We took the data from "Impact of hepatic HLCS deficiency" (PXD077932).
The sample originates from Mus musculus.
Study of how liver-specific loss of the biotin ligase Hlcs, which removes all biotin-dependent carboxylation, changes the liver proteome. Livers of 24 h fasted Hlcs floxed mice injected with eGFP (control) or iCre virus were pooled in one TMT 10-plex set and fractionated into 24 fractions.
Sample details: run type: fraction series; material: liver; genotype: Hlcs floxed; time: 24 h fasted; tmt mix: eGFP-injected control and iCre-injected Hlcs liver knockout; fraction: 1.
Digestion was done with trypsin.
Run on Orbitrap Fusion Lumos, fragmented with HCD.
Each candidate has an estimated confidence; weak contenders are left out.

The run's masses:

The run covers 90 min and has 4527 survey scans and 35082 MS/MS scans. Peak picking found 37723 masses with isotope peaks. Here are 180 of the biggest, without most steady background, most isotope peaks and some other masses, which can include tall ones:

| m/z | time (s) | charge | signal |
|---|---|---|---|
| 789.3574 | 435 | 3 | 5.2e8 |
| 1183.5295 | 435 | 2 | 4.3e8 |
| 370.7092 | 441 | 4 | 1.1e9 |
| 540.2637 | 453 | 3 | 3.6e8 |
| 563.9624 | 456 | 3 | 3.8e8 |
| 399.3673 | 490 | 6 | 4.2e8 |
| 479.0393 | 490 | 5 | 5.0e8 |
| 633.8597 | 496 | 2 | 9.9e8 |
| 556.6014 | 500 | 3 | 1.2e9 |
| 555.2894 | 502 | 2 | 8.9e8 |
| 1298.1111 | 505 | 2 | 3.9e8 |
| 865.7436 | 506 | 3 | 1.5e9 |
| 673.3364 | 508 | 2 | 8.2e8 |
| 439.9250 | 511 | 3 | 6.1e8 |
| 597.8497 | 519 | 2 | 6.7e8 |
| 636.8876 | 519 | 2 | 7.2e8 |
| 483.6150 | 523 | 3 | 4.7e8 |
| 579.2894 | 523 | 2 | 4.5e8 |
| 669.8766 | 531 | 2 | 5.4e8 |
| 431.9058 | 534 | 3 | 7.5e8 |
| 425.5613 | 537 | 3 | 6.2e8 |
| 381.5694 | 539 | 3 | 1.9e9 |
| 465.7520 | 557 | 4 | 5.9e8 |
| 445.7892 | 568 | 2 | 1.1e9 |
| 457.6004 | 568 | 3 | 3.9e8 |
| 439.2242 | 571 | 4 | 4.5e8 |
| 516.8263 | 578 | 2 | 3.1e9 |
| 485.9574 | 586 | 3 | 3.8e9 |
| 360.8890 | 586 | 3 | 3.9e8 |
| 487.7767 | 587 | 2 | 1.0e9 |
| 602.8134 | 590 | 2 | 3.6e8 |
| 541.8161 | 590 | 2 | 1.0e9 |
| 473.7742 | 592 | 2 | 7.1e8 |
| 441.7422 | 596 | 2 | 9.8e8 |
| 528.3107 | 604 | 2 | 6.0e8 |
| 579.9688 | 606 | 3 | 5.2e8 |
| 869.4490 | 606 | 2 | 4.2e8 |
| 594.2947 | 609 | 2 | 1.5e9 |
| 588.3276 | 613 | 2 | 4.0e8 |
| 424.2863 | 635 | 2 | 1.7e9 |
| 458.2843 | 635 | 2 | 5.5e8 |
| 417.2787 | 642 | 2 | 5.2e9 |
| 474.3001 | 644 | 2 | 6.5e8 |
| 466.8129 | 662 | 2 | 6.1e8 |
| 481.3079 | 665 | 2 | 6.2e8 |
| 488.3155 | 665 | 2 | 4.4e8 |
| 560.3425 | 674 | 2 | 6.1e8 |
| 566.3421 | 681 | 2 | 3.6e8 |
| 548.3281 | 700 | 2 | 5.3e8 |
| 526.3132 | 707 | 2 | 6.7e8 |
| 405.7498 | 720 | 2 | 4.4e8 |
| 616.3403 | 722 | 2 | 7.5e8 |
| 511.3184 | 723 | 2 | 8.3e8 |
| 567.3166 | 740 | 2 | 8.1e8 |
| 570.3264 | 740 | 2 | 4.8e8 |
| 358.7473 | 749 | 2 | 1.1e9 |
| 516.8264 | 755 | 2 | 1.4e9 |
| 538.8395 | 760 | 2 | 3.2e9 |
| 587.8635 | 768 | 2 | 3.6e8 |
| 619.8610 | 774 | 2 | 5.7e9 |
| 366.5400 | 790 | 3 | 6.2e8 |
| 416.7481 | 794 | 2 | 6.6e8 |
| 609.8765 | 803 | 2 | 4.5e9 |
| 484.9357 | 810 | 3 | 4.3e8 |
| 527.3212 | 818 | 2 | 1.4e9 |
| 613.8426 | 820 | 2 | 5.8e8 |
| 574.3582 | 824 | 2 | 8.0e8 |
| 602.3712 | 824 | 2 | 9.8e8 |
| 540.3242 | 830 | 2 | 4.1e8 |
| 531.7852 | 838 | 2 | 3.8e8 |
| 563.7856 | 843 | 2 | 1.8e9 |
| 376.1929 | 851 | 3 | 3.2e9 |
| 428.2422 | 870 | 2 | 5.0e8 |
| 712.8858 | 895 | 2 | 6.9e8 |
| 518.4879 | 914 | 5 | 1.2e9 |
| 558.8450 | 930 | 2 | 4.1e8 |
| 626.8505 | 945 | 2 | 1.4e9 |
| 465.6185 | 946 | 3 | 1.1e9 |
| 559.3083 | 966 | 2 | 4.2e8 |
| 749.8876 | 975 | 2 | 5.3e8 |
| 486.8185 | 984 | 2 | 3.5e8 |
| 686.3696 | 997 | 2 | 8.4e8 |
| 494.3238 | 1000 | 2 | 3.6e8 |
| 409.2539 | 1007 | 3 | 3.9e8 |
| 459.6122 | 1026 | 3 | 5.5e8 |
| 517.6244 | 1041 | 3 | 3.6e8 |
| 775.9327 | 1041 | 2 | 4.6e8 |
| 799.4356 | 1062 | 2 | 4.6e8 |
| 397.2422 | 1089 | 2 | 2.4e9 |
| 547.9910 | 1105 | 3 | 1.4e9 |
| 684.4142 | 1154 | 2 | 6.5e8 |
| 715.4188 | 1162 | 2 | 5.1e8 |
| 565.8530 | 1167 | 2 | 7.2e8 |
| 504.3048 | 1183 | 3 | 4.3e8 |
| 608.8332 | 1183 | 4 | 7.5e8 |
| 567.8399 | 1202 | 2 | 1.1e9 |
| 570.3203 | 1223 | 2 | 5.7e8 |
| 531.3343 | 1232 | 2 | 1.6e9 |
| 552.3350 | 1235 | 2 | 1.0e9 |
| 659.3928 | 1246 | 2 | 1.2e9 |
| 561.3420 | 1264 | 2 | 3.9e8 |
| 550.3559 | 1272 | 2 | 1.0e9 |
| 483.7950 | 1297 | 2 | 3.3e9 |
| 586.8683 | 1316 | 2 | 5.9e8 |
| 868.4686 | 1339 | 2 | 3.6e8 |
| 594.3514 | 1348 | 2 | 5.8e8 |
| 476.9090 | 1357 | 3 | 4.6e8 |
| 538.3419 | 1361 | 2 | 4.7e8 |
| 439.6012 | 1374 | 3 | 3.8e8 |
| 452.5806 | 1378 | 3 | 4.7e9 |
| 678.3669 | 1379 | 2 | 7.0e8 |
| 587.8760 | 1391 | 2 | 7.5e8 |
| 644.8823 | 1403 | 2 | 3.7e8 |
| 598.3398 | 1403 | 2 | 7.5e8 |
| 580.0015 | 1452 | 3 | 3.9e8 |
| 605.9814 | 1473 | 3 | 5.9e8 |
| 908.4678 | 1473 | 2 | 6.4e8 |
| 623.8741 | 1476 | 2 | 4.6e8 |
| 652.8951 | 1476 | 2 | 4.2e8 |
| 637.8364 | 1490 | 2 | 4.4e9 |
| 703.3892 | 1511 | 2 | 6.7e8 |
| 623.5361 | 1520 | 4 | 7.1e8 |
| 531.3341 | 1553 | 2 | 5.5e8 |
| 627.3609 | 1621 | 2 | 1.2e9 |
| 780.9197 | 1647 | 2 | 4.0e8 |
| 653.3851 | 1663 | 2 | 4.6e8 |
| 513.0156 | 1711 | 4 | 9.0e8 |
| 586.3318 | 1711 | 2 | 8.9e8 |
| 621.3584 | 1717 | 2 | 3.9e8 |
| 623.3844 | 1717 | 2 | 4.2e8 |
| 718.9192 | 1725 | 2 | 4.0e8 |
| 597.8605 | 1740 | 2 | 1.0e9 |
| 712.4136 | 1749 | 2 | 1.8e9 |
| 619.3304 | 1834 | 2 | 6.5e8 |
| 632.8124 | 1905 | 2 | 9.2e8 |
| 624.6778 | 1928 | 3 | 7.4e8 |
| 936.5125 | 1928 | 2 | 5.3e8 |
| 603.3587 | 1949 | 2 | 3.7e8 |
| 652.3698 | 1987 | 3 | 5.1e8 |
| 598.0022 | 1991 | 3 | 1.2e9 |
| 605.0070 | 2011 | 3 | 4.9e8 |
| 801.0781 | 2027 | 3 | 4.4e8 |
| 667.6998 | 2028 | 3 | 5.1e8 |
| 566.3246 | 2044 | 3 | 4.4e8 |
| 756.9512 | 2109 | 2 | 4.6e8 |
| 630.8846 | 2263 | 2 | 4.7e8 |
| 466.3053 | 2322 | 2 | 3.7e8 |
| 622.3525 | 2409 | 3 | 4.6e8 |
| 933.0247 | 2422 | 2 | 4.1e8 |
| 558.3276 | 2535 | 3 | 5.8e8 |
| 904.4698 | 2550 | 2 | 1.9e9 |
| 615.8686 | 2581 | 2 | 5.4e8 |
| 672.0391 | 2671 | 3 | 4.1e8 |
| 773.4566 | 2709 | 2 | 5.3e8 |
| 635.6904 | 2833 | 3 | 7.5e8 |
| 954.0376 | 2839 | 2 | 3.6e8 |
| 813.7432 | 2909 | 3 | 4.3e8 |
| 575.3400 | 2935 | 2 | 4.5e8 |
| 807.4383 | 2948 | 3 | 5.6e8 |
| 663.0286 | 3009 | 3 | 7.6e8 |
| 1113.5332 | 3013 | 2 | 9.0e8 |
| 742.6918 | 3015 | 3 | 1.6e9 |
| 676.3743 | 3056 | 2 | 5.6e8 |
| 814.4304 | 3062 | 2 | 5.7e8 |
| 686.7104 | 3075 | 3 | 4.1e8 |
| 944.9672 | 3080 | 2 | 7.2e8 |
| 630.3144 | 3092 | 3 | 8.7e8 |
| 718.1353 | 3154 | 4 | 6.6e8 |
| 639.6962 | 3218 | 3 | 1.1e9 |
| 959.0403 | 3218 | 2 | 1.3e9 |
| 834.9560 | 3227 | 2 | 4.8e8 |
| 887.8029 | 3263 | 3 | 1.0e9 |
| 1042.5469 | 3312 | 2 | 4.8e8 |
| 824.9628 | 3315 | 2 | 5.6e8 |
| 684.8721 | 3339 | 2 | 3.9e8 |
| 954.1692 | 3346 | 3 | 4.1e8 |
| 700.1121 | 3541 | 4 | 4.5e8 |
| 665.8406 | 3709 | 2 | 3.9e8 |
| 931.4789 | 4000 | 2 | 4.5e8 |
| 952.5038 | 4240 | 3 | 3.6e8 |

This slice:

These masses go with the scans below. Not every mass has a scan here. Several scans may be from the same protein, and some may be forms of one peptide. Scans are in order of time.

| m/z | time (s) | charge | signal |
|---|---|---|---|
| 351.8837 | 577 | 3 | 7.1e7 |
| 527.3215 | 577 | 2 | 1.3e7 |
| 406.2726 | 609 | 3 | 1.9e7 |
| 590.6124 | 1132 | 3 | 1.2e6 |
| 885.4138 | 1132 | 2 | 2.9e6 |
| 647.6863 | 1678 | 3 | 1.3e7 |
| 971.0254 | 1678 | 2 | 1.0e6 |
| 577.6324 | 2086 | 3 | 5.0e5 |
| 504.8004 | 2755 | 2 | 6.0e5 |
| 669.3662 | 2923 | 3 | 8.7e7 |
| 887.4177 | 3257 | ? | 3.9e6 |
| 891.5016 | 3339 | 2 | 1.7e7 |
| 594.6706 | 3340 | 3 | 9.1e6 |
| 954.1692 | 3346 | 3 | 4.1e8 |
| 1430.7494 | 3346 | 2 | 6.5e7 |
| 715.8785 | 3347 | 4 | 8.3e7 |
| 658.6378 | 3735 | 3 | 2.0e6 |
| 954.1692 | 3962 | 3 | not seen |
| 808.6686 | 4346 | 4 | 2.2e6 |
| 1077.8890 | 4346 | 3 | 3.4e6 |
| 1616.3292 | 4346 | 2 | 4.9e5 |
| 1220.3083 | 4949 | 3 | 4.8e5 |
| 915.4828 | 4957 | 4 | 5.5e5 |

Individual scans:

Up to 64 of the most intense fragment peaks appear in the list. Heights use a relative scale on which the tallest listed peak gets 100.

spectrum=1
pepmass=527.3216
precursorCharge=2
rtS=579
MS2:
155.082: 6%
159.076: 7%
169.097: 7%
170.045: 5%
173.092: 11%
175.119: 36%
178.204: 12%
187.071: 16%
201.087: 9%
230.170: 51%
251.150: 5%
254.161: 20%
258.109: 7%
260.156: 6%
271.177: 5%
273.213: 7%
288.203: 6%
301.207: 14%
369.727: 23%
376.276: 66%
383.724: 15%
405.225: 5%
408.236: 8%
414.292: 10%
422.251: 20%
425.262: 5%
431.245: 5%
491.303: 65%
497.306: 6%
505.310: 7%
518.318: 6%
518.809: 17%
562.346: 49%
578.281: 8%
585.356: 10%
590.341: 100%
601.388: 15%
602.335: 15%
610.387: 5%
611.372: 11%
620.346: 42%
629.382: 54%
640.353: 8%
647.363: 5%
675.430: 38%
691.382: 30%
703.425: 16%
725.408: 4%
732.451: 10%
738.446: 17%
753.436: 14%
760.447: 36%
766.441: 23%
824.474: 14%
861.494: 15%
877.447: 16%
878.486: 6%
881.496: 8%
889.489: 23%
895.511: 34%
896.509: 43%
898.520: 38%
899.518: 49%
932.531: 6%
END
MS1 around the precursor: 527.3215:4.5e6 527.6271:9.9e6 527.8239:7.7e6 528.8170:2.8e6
Marked peaks: y1 (175.12), cleaved tag (230.17), y2-NH3 (271.18), a1 (273.21), y2 (288.20), b1 (301.21), b5²⁺ (383.72), y3-NH3 (408.24), b2 (414.29), y3 (425.26), precursor-H2O²⁺ (518.32), precursor-NH3²⁺ (518.81), a4 (601.39), b4-H2O (611.37), b4 (629.38), y5 (640.35), a5 (738.45), y6 (753.44), b5 (766.44)
Peptide candidates:
1. (tmt)-ALNTHLR [0.95]
Source protein: Probable D-lactate dehydrogenase, mitochondrial (Ldhd, Q7TNG8)

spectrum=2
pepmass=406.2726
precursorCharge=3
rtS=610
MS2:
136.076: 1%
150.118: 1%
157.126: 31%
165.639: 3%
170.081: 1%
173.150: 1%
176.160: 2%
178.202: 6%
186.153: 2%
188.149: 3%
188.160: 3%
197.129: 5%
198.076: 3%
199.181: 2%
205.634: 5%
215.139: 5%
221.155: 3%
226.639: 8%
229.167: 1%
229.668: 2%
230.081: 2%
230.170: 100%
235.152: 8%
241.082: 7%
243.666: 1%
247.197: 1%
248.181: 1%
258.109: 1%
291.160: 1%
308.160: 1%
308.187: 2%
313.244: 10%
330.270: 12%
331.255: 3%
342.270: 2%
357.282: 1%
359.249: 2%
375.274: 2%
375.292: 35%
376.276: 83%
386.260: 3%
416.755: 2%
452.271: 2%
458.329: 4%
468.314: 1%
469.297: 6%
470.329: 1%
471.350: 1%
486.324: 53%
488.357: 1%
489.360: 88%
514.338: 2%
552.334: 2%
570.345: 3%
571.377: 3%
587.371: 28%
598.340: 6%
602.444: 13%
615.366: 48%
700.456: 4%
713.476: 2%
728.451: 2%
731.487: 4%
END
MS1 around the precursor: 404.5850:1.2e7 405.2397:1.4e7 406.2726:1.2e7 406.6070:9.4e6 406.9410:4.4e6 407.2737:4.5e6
Marked peaks: cleaved tag (230.17), b3 (258.11), b4²⁺ (308.19), y1-NH3 (359.25), y1 (376.28), y2-H2O (471.35), y2 (489.36), a4 (587.37), b4-NH3 (598.34), y3 (602.44), b4 (615.37), a5 (700.46), b5 (728.45)
Peptide candidates:
1. AEGK(tmt)IIK(tmt) [0.80]
2. (tmt)-QLGSILK(tmt) [0.05]
Source protein: Probable ATP-dependent RNA helicase DDX46 (Ddx46, Q569Z5), if the peptide is right

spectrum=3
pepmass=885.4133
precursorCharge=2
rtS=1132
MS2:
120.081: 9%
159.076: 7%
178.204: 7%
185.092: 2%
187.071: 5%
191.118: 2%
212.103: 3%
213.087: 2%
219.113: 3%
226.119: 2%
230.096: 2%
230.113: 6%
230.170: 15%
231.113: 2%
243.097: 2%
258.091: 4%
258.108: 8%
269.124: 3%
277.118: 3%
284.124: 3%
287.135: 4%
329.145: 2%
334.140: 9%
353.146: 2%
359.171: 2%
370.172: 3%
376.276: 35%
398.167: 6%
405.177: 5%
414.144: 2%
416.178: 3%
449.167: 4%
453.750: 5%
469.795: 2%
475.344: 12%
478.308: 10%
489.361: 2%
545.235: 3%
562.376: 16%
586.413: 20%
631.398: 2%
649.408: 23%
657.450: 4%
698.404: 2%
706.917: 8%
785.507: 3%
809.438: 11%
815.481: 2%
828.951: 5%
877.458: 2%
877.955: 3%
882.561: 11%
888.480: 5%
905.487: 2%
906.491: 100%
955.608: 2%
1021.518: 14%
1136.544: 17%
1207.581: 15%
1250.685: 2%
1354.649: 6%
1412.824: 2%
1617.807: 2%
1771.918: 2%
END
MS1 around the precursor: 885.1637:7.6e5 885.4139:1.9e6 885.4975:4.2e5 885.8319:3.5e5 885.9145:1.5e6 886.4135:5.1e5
Marked peaks: imm(F) (120.08), b2 (159.08), internal DP-CO (185.09), internal GE (187.07), internal FA-CO (191.12), b3-H2O (212.10), internal DP (213.09), internal FA (219.11), internal PC(cam)-CO (230.10), b3 (230.11), cleaved tag (230.17), internal PC(cam) (258.09), internal AGE (258.11), b4-H2O (269.12), internal EF (277.12), b4 (287.14), internal AAGE (329.15), internal GEF (334.14), y1 (376.28), b5-H2O (398.17), internal AGEF (405.18), b5 (416.18), internal FADD (449.17), y2 (475.34), b6-H2O (545.24), y3 (562.38), y4-H2O (631.40), y4 (649.41), y5 (809.44), y6-H2O (888.48), y6 (906.49), y7 (1021.52), y8 (1136.54), y9 (1207.58), y10 (1354.65)
Peptide candidates:
1. SAAGEFADDPC(cam)SSVK(tmt) [0.99]
Source protein: Catenin alpha-1 (Ctnna1, P26231)

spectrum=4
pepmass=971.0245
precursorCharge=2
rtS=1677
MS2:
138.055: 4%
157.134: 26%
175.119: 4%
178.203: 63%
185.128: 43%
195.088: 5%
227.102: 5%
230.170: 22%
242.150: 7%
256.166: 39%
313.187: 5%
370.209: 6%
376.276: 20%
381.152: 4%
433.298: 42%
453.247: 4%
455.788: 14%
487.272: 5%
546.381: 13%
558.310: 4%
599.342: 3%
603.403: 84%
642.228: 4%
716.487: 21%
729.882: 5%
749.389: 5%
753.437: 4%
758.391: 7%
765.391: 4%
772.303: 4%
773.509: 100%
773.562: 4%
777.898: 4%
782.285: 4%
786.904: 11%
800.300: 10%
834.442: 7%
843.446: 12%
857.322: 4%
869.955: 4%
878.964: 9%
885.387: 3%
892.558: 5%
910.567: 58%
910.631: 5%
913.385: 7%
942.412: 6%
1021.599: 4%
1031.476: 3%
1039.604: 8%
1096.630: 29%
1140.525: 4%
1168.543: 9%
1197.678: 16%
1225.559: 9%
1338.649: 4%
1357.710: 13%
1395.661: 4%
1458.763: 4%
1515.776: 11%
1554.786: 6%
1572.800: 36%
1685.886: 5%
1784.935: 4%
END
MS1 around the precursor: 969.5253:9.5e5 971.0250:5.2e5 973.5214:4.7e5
Marked peaks: a2 (157.13), b2 (185.13), internal HG (195.09), cleaved tag (230.17), internal ALG (242.15), b3 (256.17), y1 (376.28), internal GEHG (381.15), y2 (433.30), y3 (546.38), y10²⁺ (599.34), y4 (603.40), y5 (716.49), y12²⁺ (729.88), y13-H2O²⁺ (749.39), y13²⁺ (758.39), y6 (773.51), y14-H2O²⁺ (777.90), y14²⁺ (786.90), y15-H2O²⁺ (834.44), y15²⁺ (843.45), y16-H2O²⁺ (869.96), y16²⁺ (878.96), y7 (910.57), y8-H2O (1021.60), b11 (1031.48), y8 (1039.60), y9 (1096.63), b12 (1168.54), y10 (1197.68), b13 (1225.56), b14 (1338.65), y11 (1357.71), b15 (1395.66), y12 (1458.76), y13 (1515.78), y14-H2O (1554.79), y14 (1572.80), y15 (1685.89)
Peptide candidates:
1. ALALGGTC(cam)TGEHGIGLGK(tmt) [0.99]
Source protein: Probable D-lactate dehydrogenase, mitochondrial (Ldhd, Q7TNG8)

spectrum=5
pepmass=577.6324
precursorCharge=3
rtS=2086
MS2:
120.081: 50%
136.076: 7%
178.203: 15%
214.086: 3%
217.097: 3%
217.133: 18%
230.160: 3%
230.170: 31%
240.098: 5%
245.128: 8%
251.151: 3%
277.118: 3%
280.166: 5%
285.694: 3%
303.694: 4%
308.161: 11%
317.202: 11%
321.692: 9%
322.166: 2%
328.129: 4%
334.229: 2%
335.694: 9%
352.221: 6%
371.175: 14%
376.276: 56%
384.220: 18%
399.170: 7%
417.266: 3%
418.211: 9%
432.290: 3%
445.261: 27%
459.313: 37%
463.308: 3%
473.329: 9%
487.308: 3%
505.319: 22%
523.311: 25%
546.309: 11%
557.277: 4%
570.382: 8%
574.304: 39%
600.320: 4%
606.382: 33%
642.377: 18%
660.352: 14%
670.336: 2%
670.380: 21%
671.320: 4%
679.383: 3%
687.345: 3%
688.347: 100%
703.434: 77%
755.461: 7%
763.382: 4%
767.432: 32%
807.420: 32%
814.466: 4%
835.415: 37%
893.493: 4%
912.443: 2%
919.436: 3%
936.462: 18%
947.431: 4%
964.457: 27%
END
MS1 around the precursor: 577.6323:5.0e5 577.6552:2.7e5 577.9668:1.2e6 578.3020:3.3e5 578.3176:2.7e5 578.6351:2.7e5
Marked peaks: imm(F) (120.08), internal PF-CO (217.13), cleaved tag (230.17), internal PF (245.13), internal FE (277.12), y3-CH4SO²⁺ (303.69), b1 (317.20), y3²⁺ (335.69), y4-CH4SO²⁺ (352.22), y1 (376.28), y4²⁺ (384.22), a2 (417.27), b2 (445.26), y2-CH4SO (459.31), y2 (523.31), a3 (546.31), b3-NH3 (557.28), b3 (574.30), y3-CH4SO (606.38), a4 (660.35), b4-H2O (670.34), y3 (670.38), b4-NH3 (671.32), b4 (688.35), y4-CH4SO (703.43), y4 (767.43), a5 (807.42), b5 (835.42), a6 (936.46), b6-NH3 (947.43), b6 (964.46)
Peptide candidates:
1. (tmt)-SQENFEPFM(ox)K(tmt) [0.99]
Source protein: Fatty acid-binding protein, liver (Fabp1, P12710)

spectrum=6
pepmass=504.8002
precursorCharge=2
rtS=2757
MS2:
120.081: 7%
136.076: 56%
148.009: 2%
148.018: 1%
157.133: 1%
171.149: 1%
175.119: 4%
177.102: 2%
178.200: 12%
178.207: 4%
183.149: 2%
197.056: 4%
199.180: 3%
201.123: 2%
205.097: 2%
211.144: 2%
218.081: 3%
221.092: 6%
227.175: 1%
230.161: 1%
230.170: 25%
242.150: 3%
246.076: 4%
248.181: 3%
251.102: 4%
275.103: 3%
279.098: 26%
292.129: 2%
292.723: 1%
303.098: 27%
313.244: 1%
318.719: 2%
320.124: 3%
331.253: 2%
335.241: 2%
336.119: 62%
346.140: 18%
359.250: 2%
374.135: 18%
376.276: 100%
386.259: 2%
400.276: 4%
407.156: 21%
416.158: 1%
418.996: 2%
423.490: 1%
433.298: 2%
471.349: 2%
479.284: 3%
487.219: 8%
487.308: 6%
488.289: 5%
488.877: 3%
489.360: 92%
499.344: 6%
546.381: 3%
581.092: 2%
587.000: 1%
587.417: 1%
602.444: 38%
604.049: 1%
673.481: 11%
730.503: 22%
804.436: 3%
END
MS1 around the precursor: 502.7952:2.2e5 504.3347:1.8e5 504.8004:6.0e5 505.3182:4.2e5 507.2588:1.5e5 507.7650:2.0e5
Marked peaks: imm(Y) (136.08), internal II-CO (199.18), internal II (227.18), cleaved tag (230.17), b3 (292.13), y1-NH3 (359.25), y1 (376.28), b4 (407.16), y2-H2O (471.35), y2 (489.36), y3 (602.44)
Peptide candidates:
1. YAGDIIK(tmt) [0.85]
Source protein: Probable ATP-dependent RNA helicase DDX46 (Ddx46, Q569Z5)

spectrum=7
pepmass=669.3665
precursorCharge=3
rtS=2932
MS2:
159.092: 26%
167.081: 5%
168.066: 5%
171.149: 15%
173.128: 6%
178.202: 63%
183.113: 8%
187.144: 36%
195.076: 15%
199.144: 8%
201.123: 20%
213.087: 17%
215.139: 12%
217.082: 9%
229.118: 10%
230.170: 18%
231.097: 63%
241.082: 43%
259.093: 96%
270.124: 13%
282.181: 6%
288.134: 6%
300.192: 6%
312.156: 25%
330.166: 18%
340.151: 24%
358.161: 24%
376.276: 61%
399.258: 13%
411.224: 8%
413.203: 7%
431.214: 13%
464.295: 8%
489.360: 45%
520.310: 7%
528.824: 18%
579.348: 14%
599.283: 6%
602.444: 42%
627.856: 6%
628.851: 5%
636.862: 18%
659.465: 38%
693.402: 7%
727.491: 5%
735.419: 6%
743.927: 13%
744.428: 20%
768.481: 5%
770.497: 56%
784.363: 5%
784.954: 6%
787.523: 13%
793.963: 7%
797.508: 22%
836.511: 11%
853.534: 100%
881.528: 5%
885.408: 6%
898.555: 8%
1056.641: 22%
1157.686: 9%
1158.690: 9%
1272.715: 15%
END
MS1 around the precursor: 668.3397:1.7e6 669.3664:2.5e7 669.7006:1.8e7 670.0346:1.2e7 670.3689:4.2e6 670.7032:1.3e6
Marked peaks: no ion series assigned
Peptide candidates: none found

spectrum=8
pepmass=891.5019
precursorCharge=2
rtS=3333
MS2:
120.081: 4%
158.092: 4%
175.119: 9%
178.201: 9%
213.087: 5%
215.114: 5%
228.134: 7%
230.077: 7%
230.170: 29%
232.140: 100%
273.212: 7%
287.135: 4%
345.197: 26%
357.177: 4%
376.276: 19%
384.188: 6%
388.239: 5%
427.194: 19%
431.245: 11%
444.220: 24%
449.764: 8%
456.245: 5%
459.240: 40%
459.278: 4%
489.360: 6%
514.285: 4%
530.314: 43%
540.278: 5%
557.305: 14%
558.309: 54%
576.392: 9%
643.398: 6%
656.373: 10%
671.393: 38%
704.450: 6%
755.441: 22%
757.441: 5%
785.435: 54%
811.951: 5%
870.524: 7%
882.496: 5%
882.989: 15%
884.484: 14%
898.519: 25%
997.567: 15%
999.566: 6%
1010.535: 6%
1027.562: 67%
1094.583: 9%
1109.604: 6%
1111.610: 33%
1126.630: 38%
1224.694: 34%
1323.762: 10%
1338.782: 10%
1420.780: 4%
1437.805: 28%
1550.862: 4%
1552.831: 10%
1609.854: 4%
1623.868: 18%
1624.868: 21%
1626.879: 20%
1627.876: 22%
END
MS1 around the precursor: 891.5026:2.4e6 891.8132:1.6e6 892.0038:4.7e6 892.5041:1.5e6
Marked peaks: y1-NH3 (158.09), y1 (175.12), internal PD (213.09), y2-NH3 (215.11), internal IN (228.13), cleaved tag (230.17), y2 (232.14), b1 (345.20), internal NLE (357.18), y4-NH3 (427.19), a2 (431.25), y4 (444.22), internal NLEV (456.25), b2 (459.24), a3 (530.31), y5-NH3 (540.28), y5 (557.31), b3 (558.31), a4 (643.40), y6 (656.37), b4 (671.39), y7 (755.44), a5 (757.44), b5 (785.44), a6 (870.52), precursor-H2O²⁺ (882.50), precursor-NH3²⁺ (882.99), y8 (884.48), b6 (898.52), y9 (997.57), a7 (999.57), b7-NH3 (1010.54), b7 (1027.56), y10-NH3 (1094.58), b8-NH3 (1109.60), y10 (1111.61), b8 (1126.63), y11 (1224.69), y12 (1323.76), b10 (1338.78), y13-NH3 (1420.78), y13 (1437.81), b12 (1550.86)
Peptide candidates:
1. (tmt)-DNVINLEVVLPDGR [0.99]
Source protein: Probable D-lactate dehydrogenase, mitochondrial (Ldhd, Q7TNG8)

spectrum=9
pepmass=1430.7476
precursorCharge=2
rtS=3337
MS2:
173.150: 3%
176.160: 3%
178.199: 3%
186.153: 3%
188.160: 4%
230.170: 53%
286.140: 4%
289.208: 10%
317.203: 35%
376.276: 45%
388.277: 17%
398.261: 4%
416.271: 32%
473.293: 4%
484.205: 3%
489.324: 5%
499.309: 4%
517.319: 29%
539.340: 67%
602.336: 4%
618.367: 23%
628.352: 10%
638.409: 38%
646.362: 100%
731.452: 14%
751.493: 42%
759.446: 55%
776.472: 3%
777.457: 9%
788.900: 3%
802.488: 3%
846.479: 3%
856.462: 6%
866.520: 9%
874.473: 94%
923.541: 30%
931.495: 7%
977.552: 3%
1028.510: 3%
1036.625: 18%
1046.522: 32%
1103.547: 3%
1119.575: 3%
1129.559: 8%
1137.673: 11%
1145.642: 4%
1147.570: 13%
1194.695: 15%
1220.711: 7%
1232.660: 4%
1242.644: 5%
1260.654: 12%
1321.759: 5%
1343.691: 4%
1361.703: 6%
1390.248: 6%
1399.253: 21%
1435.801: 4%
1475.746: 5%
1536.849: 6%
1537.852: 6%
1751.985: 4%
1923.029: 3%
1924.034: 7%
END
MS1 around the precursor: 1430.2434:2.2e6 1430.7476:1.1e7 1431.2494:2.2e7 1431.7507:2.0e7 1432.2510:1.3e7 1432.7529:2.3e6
Marked peaks: cleaved tag (230.17), internal LN(deam)G (286.14), a1 (289.21), b1 (317.20), y1 (376.28), a2 (388.28), b2-H2O (398.26), b2 (416.27), a3 (489.32), b3-H2O (499.31), b3 (517.32), y2 (539.34), a4 (618.37), b4-H2O (628.35), y3 (638.41), b4 (646.36), a5 (731.45), y4 (751.49), b5 (759.45), a6 (846.48), b6-H2O (856.46), y5 (866.52), b6 (874.47), y6 (923.54), b7 (931.50), b8-H2O (1028.51), y7 (1036.63), b8 (1046.52), a9 (1119.58), b9-H2O (1129.56), y8 (1137.67), b9 (1147.57), y9-CH4SO (1220.71), a10 (1232.66), b10-H2O (1242.64), b10 (1260.65), y10-CH4SO (1321.76), b11-H2O (1343.69), b11 (1361.70), y11-CH4SO (1435.80), b12 (1475.75), y12-CH4SO (1536.85), y12-CH4SO+i (1537.85), y16-CH4SO (1923.03)
Peptide candidates:
1. (tmt)-SVTELN(deam)GDTITNTM(ox)TLGDIVYK(tmt) [0.99]
Source protein: Fatty acid-binding protein, liver (Fabp1, P12710)

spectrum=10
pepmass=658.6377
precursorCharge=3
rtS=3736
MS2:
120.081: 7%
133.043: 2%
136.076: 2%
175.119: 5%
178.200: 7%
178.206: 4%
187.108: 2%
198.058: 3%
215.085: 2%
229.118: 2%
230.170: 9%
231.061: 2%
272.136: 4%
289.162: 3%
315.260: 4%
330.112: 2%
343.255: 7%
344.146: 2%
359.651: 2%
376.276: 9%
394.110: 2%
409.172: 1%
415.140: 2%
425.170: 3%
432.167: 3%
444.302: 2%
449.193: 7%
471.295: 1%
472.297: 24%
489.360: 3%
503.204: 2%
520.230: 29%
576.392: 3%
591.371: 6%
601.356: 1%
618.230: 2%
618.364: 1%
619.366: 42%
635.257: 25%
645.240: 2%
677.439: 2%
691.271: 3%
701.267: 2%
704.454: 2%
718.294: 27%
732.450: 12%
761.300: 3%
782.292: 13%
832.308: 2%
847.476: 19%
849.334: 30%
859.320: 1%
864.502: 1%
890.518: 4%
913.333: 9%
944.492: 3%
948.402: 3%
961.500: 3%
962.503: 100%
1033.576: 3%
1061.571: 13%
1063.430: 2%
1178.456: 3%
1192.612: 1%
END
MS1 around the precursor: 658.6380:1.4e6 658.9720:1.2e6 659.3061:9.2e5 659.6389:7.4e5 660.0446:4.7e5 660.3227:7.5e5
Marked peaks: imm(F) (120.08), imm(C(cam)) (133.04), y1 (175.12), internal LD (229.12), cleaved tag (230.17), internal DD (231.06), y2-NH3 (272.14), y2 (289.16), a1 (315.26), b1 (343.26), internal LDD (344.15), internal MM(ox)D (394.11), y3-NH3 (432.17), a2 (444.30), y3 (449.19), b2 (472.30), y4-NH3 (503.20), y4 (520.23), a3 (591.37), b3-H2O (601.36), y5-NH3 (618.23), b3 (619.37), y5 (635.26), a4 (704.45), y6-CH4SO (718.29), b4 (732.45), y6 (782.29), b5 (847.48), y7-CH4SO (849.33), y7 (913.33), b6-H2O (944.49), y8-CH4SO (948.40), b6 (962.50), a7 (1033.58), b7 (1061.57), y9-CH4SO (1063.43), y10-CH4SO (1178.46), b8 (1192.61)
Peptide candidates:
1. (tmt)-IEFLDDVMM(ox)DAC(cam)NR [0.98]
Source protein: Probable D-lactate dehydrogenase, mitochondrial (Ldhd, Q7TNG8)

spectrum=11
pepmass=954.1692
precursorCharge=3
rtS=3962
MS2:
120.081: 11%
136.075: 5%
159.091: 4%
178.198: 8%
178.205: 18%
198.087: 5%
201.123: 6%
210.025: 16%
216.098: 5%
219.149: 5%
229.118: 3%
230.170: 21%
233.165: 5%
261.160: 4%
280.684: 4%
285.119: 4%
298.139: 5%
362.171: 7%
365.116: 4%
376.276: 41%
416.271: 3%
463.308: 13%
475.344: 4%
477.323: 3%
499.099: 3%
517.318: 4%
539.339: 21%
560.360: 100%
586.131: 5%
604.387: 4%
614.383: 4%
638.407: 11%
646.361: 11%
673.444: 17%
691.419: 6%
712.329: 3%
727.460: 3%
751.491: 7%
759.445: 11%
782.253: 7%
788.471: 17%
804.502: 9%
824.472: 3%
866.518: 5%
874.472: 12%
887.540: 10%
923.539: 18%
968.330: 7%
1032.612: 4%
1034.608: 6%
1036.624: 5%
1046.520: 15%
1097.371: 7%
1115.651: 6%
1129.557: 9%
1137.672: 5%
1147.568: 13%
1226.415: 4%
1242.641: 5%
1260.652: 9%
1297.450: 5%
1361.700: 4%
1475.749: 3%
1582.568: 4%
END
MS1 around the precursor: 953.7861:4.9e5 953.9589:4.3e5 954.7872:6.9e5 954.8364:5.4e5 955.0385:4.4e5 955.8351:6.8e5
The same neutral mass as scan 9, at another charge, but 10 min later. Shared peaks include that scan's y1, y2, y3, y4, y5, y6, y7 and y8.
Marked peaks: imm(Y) (136.08), cleaved tag (230.17), internal M(ox)TL (362.17), y1 (376.28), b2 (416.27), b3 (517.32), y2 (539.34), y3 (638.41), b4 (646.36), y4 (751.49), b5 (759.45), y5 (866.52), b6 (874.47), y6 (923.54), y7 (1036.62), b8 (1046.52), b9-H2O (1129.56), y8 (1137.67), b9 (1147.57), b10-H2O (1242.64), b10 (1260.65), b11 (1361.70), b12 (1475.75)
Peptide candidates:
1. (tmt)-SVTELN(deam)GDTITNTM(ox)TLGDIVYK(tmt) [0.99]
Source protein: Fatty acid-binding protein, liver (Fabp1, P12710)

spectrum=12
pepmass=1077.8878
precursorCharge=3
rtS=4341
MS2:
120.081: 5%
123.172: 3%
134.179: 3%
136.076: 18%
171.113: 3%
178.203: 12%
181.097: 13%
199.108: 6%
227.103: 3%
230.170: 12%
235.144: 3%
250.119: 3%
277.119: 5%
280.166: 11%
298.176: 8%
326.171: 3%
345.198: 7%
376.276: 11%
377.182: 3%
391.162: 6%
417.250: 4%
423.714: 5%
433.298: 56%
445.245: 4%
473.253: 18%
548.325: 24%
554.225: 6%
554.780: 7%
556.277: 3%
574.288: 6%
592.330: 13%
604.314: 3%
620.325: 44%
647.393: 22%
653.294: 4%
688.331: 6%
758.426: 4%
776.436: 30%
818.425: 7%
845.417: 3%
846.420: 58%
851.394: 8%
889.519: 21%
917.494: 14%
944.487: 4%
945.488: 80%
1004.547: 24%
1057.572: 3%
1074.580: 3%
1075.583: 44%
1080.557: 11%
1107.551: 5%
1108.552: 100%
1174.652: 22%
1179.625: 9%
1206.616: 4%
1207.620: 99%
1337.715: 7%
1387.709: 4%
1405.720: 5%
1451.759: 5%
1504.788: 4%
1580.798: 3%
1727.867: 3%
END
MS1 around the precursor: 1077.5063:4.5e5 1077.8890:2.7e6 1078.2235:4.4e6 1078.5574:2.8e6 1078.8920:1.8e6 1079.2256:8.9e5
Marked peaks: imm(F) (120.08), imm(Y) (136.08), internal VA (171.11), internal PT-H2O (181.10), internal PT (199.11), internal PE (227.10), cleaved tag (230.17), internal FE (277.12), internal VPT-H2O (280.17), internal VPT (298.18), internal PEV (326.17), b1 (345.20), y1 (376.28), internal NYV (377.18), internal FEN (391.16), y2 (433.30), internal PTVF (445.25), b2 (473.25), y3 (548.33), internal FENY (554.23), internal PTVFE (574.29), a3 (592.33), b3 (620.33), y4 (647.39), internal PTVFEN (688.33), y5-H2O (758.43), y5 (776.44), a5 (818.43), b5 (846.42), y6 (889.52), a6 (917.49), b6 (945.49), y7 (1004.55), y8-H2O (1057.57), y8 (1075.58), a7 (1080.56), b7 (1108.55), y9 (1174.65), a8 (1179.63), b8 (1207.62), y10 (1337.72), b10-H2O (1387.71), b10 (1405.72), y11 (1451.76), b11 (1504.79), y12 (1580.80), y13 (1727.87)
Peptide candidates:
1. (tmt)-DQFPEVYVPTVFENYVADIEVDGK(tmt) [0.99]
Source protein: Transforming protein RhoA (Rhoa, Q9QUI0)

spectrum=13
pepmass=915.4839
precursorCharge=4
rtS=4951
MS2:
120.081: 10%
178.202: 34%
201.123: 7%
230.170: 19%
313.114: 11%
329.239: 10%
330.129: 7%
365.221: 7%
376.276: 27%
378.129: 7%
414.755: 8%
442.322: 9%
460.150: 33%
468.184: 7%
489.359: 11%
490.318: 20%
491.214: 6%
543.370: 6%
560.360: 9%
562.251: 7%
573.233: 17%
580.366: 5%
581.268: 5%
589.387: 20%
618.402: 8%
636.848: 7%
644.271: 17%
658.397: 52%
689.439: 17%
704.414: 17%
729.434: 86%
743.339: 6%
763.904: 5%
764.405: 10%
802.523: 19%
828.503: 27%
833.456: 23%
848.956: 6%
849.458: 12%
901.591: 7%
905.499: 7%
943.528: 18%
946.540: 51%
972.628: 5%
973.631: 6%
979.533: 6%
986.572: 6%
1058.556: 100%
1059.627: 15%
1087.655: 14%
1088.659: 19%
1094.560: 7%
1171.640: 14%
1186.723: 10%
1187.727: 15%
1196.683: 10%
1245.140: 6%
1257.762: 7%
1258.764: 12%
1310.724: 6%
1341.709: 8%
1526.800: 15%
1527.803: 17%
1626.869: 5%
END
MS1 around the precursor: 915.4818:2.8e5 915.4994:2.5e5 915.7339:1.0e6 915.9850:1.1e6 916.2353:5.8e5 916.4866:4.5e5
Marked peaks: imm(F) (120.08), internal SI (201.12), cleaved tag (230.17), b1 (329.24), internal VDD (330.13), y1 (376.28), internal DDF (378.13), b2 (442.32), internal SENH (468.18), y2 (490.32), internal IDDF (491.21), b3 (543.37), y3 (589.39), b4 (658.40), y4 (704.41), b5 (729.43), y11²⁺ (763.90), b6 (828.50), y5 (833.46), y13²⁺ (848.96), y13²⁺+i (849.46), y14²⁺ (905.50), b7 (943.53), y6 (946.54), b8 (1058.56), y7 (1059.63), b9 (1171.64), y8 (1196.68), y9 (1310.72), b11-H2O (1341.71), y11 (1526.80), y11+i (1527.80)
Peptide candidates:
1. (tmt)-VLTDAVDDITSIDDFLAVSENHILEDVNK(tmt) [0.99]
Source protein: Catenin alpha-1 (Ctnna1, P26231)

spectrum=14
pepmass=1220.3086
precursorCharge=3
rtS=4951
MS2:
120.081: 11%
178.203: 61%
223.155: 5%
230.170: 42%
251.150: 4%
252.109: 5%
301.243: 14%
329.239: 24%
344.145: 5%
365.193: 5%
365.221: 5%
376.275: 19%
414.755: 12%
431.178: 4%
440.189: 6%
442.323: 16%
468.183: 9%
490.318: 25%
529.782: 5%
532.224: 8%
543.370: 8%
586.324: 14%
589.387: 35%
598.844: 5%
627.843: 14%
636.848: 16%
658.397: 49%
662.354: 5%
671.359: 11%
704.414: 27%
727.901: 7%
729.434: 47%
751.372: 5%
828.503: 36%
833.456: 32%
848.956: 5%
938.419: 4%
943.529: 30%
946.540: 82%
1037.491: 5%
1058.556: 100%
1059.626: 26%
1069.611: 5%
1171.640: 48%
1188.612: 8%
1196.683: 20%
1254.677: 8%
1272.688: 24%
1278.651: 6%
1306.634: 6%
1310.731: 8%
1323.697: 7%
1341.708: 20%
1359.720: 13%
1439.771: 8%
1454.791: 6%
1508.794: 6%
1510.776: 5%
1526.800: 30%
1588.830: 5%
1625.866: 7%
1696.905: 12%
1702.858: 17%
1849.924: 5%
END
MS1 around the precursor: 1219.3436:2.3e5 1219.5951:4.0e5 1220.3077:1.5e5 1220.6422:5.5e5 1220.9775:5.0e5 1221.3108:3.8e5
Same neutral mass as scan 13, in a different charge state and at about the same time. The peaks in common include that scan's y4, y5, y6, y7, y8, y9, y11 and y13²⁺.
Marked peaks: imm(F) (120.08), internal HI-CO (223.16), cleaved tag (230.17), internal HI (251.15), internal NH (252.11), a1 (301.24), b1 (329.24), internal DDI (344.15), internal NHI (365.19), y1 (376.28), internal SIDD (431.18), b2 (442.32), internal SENH (468.18), y2 (490.32), b3 (543.37), y3 (589.39), y8²⁺ (598.84), b4 (658.40), y4 (704.41), b5 (729.43), b6 (828.50), y5 (833.46), y13²⁺ (848.96), b7 (943.53), y6 (946.54), b8 (1058.56), y7 (1059.63), b9 (1171.64), y8 (1196.68), b10-H2O (1254.68), b10 (1272.69), y9 (1310.73), b11-H2O (1341.71), b11 (1359.72), y10 (1439.77), b12-H2O (1454.79), y11-H2O (1508.79), y11 (1526.80), y12 (1625.87), y13 (1696.91), b14 (1702.86), b15 (1849.92)
Peptide candidates:
1. (tmt)-VLTDAVDDITSIDDFLAVSENHILEDVNK(tmt) [0.99]
Source protein: Catenin alpha-1 (Ctnna1, P26231)

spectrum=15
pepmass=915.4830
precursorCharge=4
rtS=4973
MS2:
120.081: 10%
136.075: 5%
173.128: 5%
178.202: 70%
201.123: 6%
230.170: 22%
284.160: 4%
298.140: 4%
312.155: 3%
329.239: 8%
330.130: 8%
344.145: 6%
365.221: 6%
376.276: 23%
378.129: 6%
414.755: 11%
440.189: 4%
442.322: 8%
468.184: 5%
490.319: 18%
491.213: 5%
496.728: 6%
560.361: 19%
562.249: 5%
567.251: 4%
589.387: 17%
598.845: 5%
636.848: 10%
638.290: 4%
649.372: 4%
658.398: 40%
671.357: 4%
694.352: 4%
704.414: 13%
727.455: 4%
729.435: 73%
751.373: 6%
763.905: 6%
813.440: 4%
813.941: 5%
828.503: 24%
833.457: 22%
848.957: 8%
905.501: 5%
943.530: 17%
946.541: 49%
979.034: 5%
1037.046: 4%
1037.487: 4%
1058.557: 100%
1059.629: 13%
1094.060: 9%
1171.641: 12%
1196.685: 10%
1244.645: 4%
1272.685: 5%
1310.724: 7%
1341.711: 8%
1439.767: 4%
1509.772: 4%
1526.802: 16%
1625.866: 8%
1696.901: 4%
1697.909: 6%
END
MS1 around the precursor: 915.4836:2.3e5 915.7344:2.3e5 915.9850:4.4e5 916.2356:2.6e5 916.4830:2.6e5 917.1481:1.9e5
Same neutral mass as scan 14, at another charge and at about the same time. Shared peaks include that scan's y8, y8²⁺, y9, y10, y11, y12, y13 and y13²⁺.
Marked peaks: imm(F) (120.08), internal SI-CO (173.13), internal SI (201.12), cleaved tag (230.17), b1 (329.24), internal VDD (330.13), internal DDI (344.15), y1 (376.28), internal DDF (378.13), b2 (442.32), internal SENH (468.18), y2 (490.32), internal IDDF (491.21), y3 (589.39), y8²⁺ (598.85), b4 (658.40), y4 (704.41), b5 (729.44), y11²⁺ (763.91), y12²⁺ (813.44), y12²⁺+i (813.94), b6 (828.50), y5 (833.46), y13²⁺ (848.96), y14²⁺ (905.50), b7 (943.53), y6 (946.54), y15²⁺ (979.03), b8 (1058.56), y7 (1059.63), y17²⁺ (1094.06), b9 (1171.64), y8 (1196.69), y20²⁺ (1244.65), b10 (1272.69), y9 (1310.72), b11-H2O (1341.71), y10 (1439.77), y11-NH3 (1509.77), y11 (1526.80), y12 (1625.87), y13 (1696.90), y13+i (1697.91)
Peptide candidates:
1. (tmt)-VLTDAVDDITSIDDFLAVSENHILEDVNK(tmt) [0.99]
Source protein: Catenin alpha-1 (Ctnna1, P26231)

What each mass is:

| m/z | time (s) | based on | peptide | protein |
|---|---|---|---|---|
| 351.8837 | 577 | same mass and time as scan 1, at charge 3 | (tmt)-ALNTHLR | Ldhd |
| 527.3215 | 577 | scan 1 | (tmt)-ALNTHLR | Ldhd |
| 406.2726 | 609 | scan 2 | AEGK(tmt)IIK(tmt) (uncertain) | Ddx46, if the peptide is right |
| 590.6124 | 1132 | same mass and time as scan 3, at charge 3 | SAAGEFADDPC(cam)SSVK(tmt) | Ctnna1 |
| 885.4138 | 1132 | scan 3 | SAAGEFADDPC(cam)SSVK(tmt) | Ctnna1 |
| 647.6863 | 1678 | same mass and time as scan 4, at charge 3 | ALALGGTC(cam)TGEHGIGLGK(tmt) | Ldhd |
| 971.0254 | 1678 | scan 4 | ALALGGTC(cam)TGEHGIGLGK(tmt) | Ldhd |
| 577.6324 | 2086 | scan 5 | (tmt)-SQENFEPFM(ox)K(tmt) | Fabp1 |
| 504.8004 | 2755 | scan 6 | YAGDIIK(tmt) | Ddx46 |
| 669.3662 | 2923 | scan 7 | unknown | - |
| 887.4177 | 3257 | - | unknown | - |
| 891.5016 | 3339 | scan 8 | (tmt)-DNVINLEVVLPDGR | Ldhd |
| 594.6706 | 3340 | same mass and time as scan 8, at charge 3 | (tmt)-DNVINLEVVLPDGR | Ldhd |
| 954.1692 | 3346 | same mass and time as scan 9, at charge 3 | (tmt)-SVTELN(deam)GDTITNTM(ox)TLGDIVYK(tmt) | Fabp1 |
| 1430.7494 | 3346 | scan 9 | (tmt)-SVTELN(deam)GDTITNTM(ox)TLGDIVYK(tmt) | Fabp1 |
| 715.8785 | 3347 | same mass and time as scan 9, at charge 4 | (tmt)-SVTELN(deam)GDTITNTM(ox)TLGDIVYK(tmt) | Fabp1 |
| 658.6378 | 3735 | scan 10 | (tmt)-IEFLDDVMM(ox)DAC(cam)NR | Ldhd |
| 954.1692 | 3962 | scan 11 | (tmt)-SVTELN(deam)GDTITNTM(ox)TLGDIVYK(tmt) | Fabp1 |
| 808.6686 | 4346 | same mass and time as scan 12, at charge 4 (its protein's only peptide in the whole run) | (tmt)-DQFPEVYVPTVFENYVADIEVDGK(tmt) | Rhoa (rests on one peptide) |
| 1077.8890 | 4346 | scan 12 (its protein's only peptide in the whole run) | (tmt)-DQFPEVYVPTVFENYVADIEVDGK(tmt) | Rhoa (rests on one peptide) |
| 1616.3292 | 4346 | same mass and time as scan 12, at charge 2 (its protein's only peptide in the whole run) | (tmt)-DQFPEVYVPTVFENYVADIEVDGK(tmt) | Rhoa (rests on one peptide) |
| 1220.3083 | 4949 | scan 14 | (tmt)-VLTDAVDDITSIDDFLAVSENHILEDVNK(tmt) | Ctnna1 |
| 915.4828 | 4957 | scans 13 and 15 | (tmt)-VLTDAVDDITSIDDFLAVSENHILEDVNK(tmt) | Ctnna1 |

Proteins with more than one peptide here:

- Scans 1, 4, 8 and 10: 4 peptides of Probable D-lactate dehydrogenase, mitochondrial (Ldhd, Q7TNG8). These scans cover residues 142-148, 185-198, 276-289 and 432-449 of its 484 residues.
- Scans 3, 13, 14 and 15: 2 peptides of Catenin alpha-1 (Ctnna1, P26231). These scans cover residues 106-120 and 497-525 of its 906 residues.
- Scans 5, 9 and 11: 2 peptides of Fatty acid-binding protein, liver (Fabp1, P12710). These scans cover residues 11-20 and 100-121 of its 127 residues.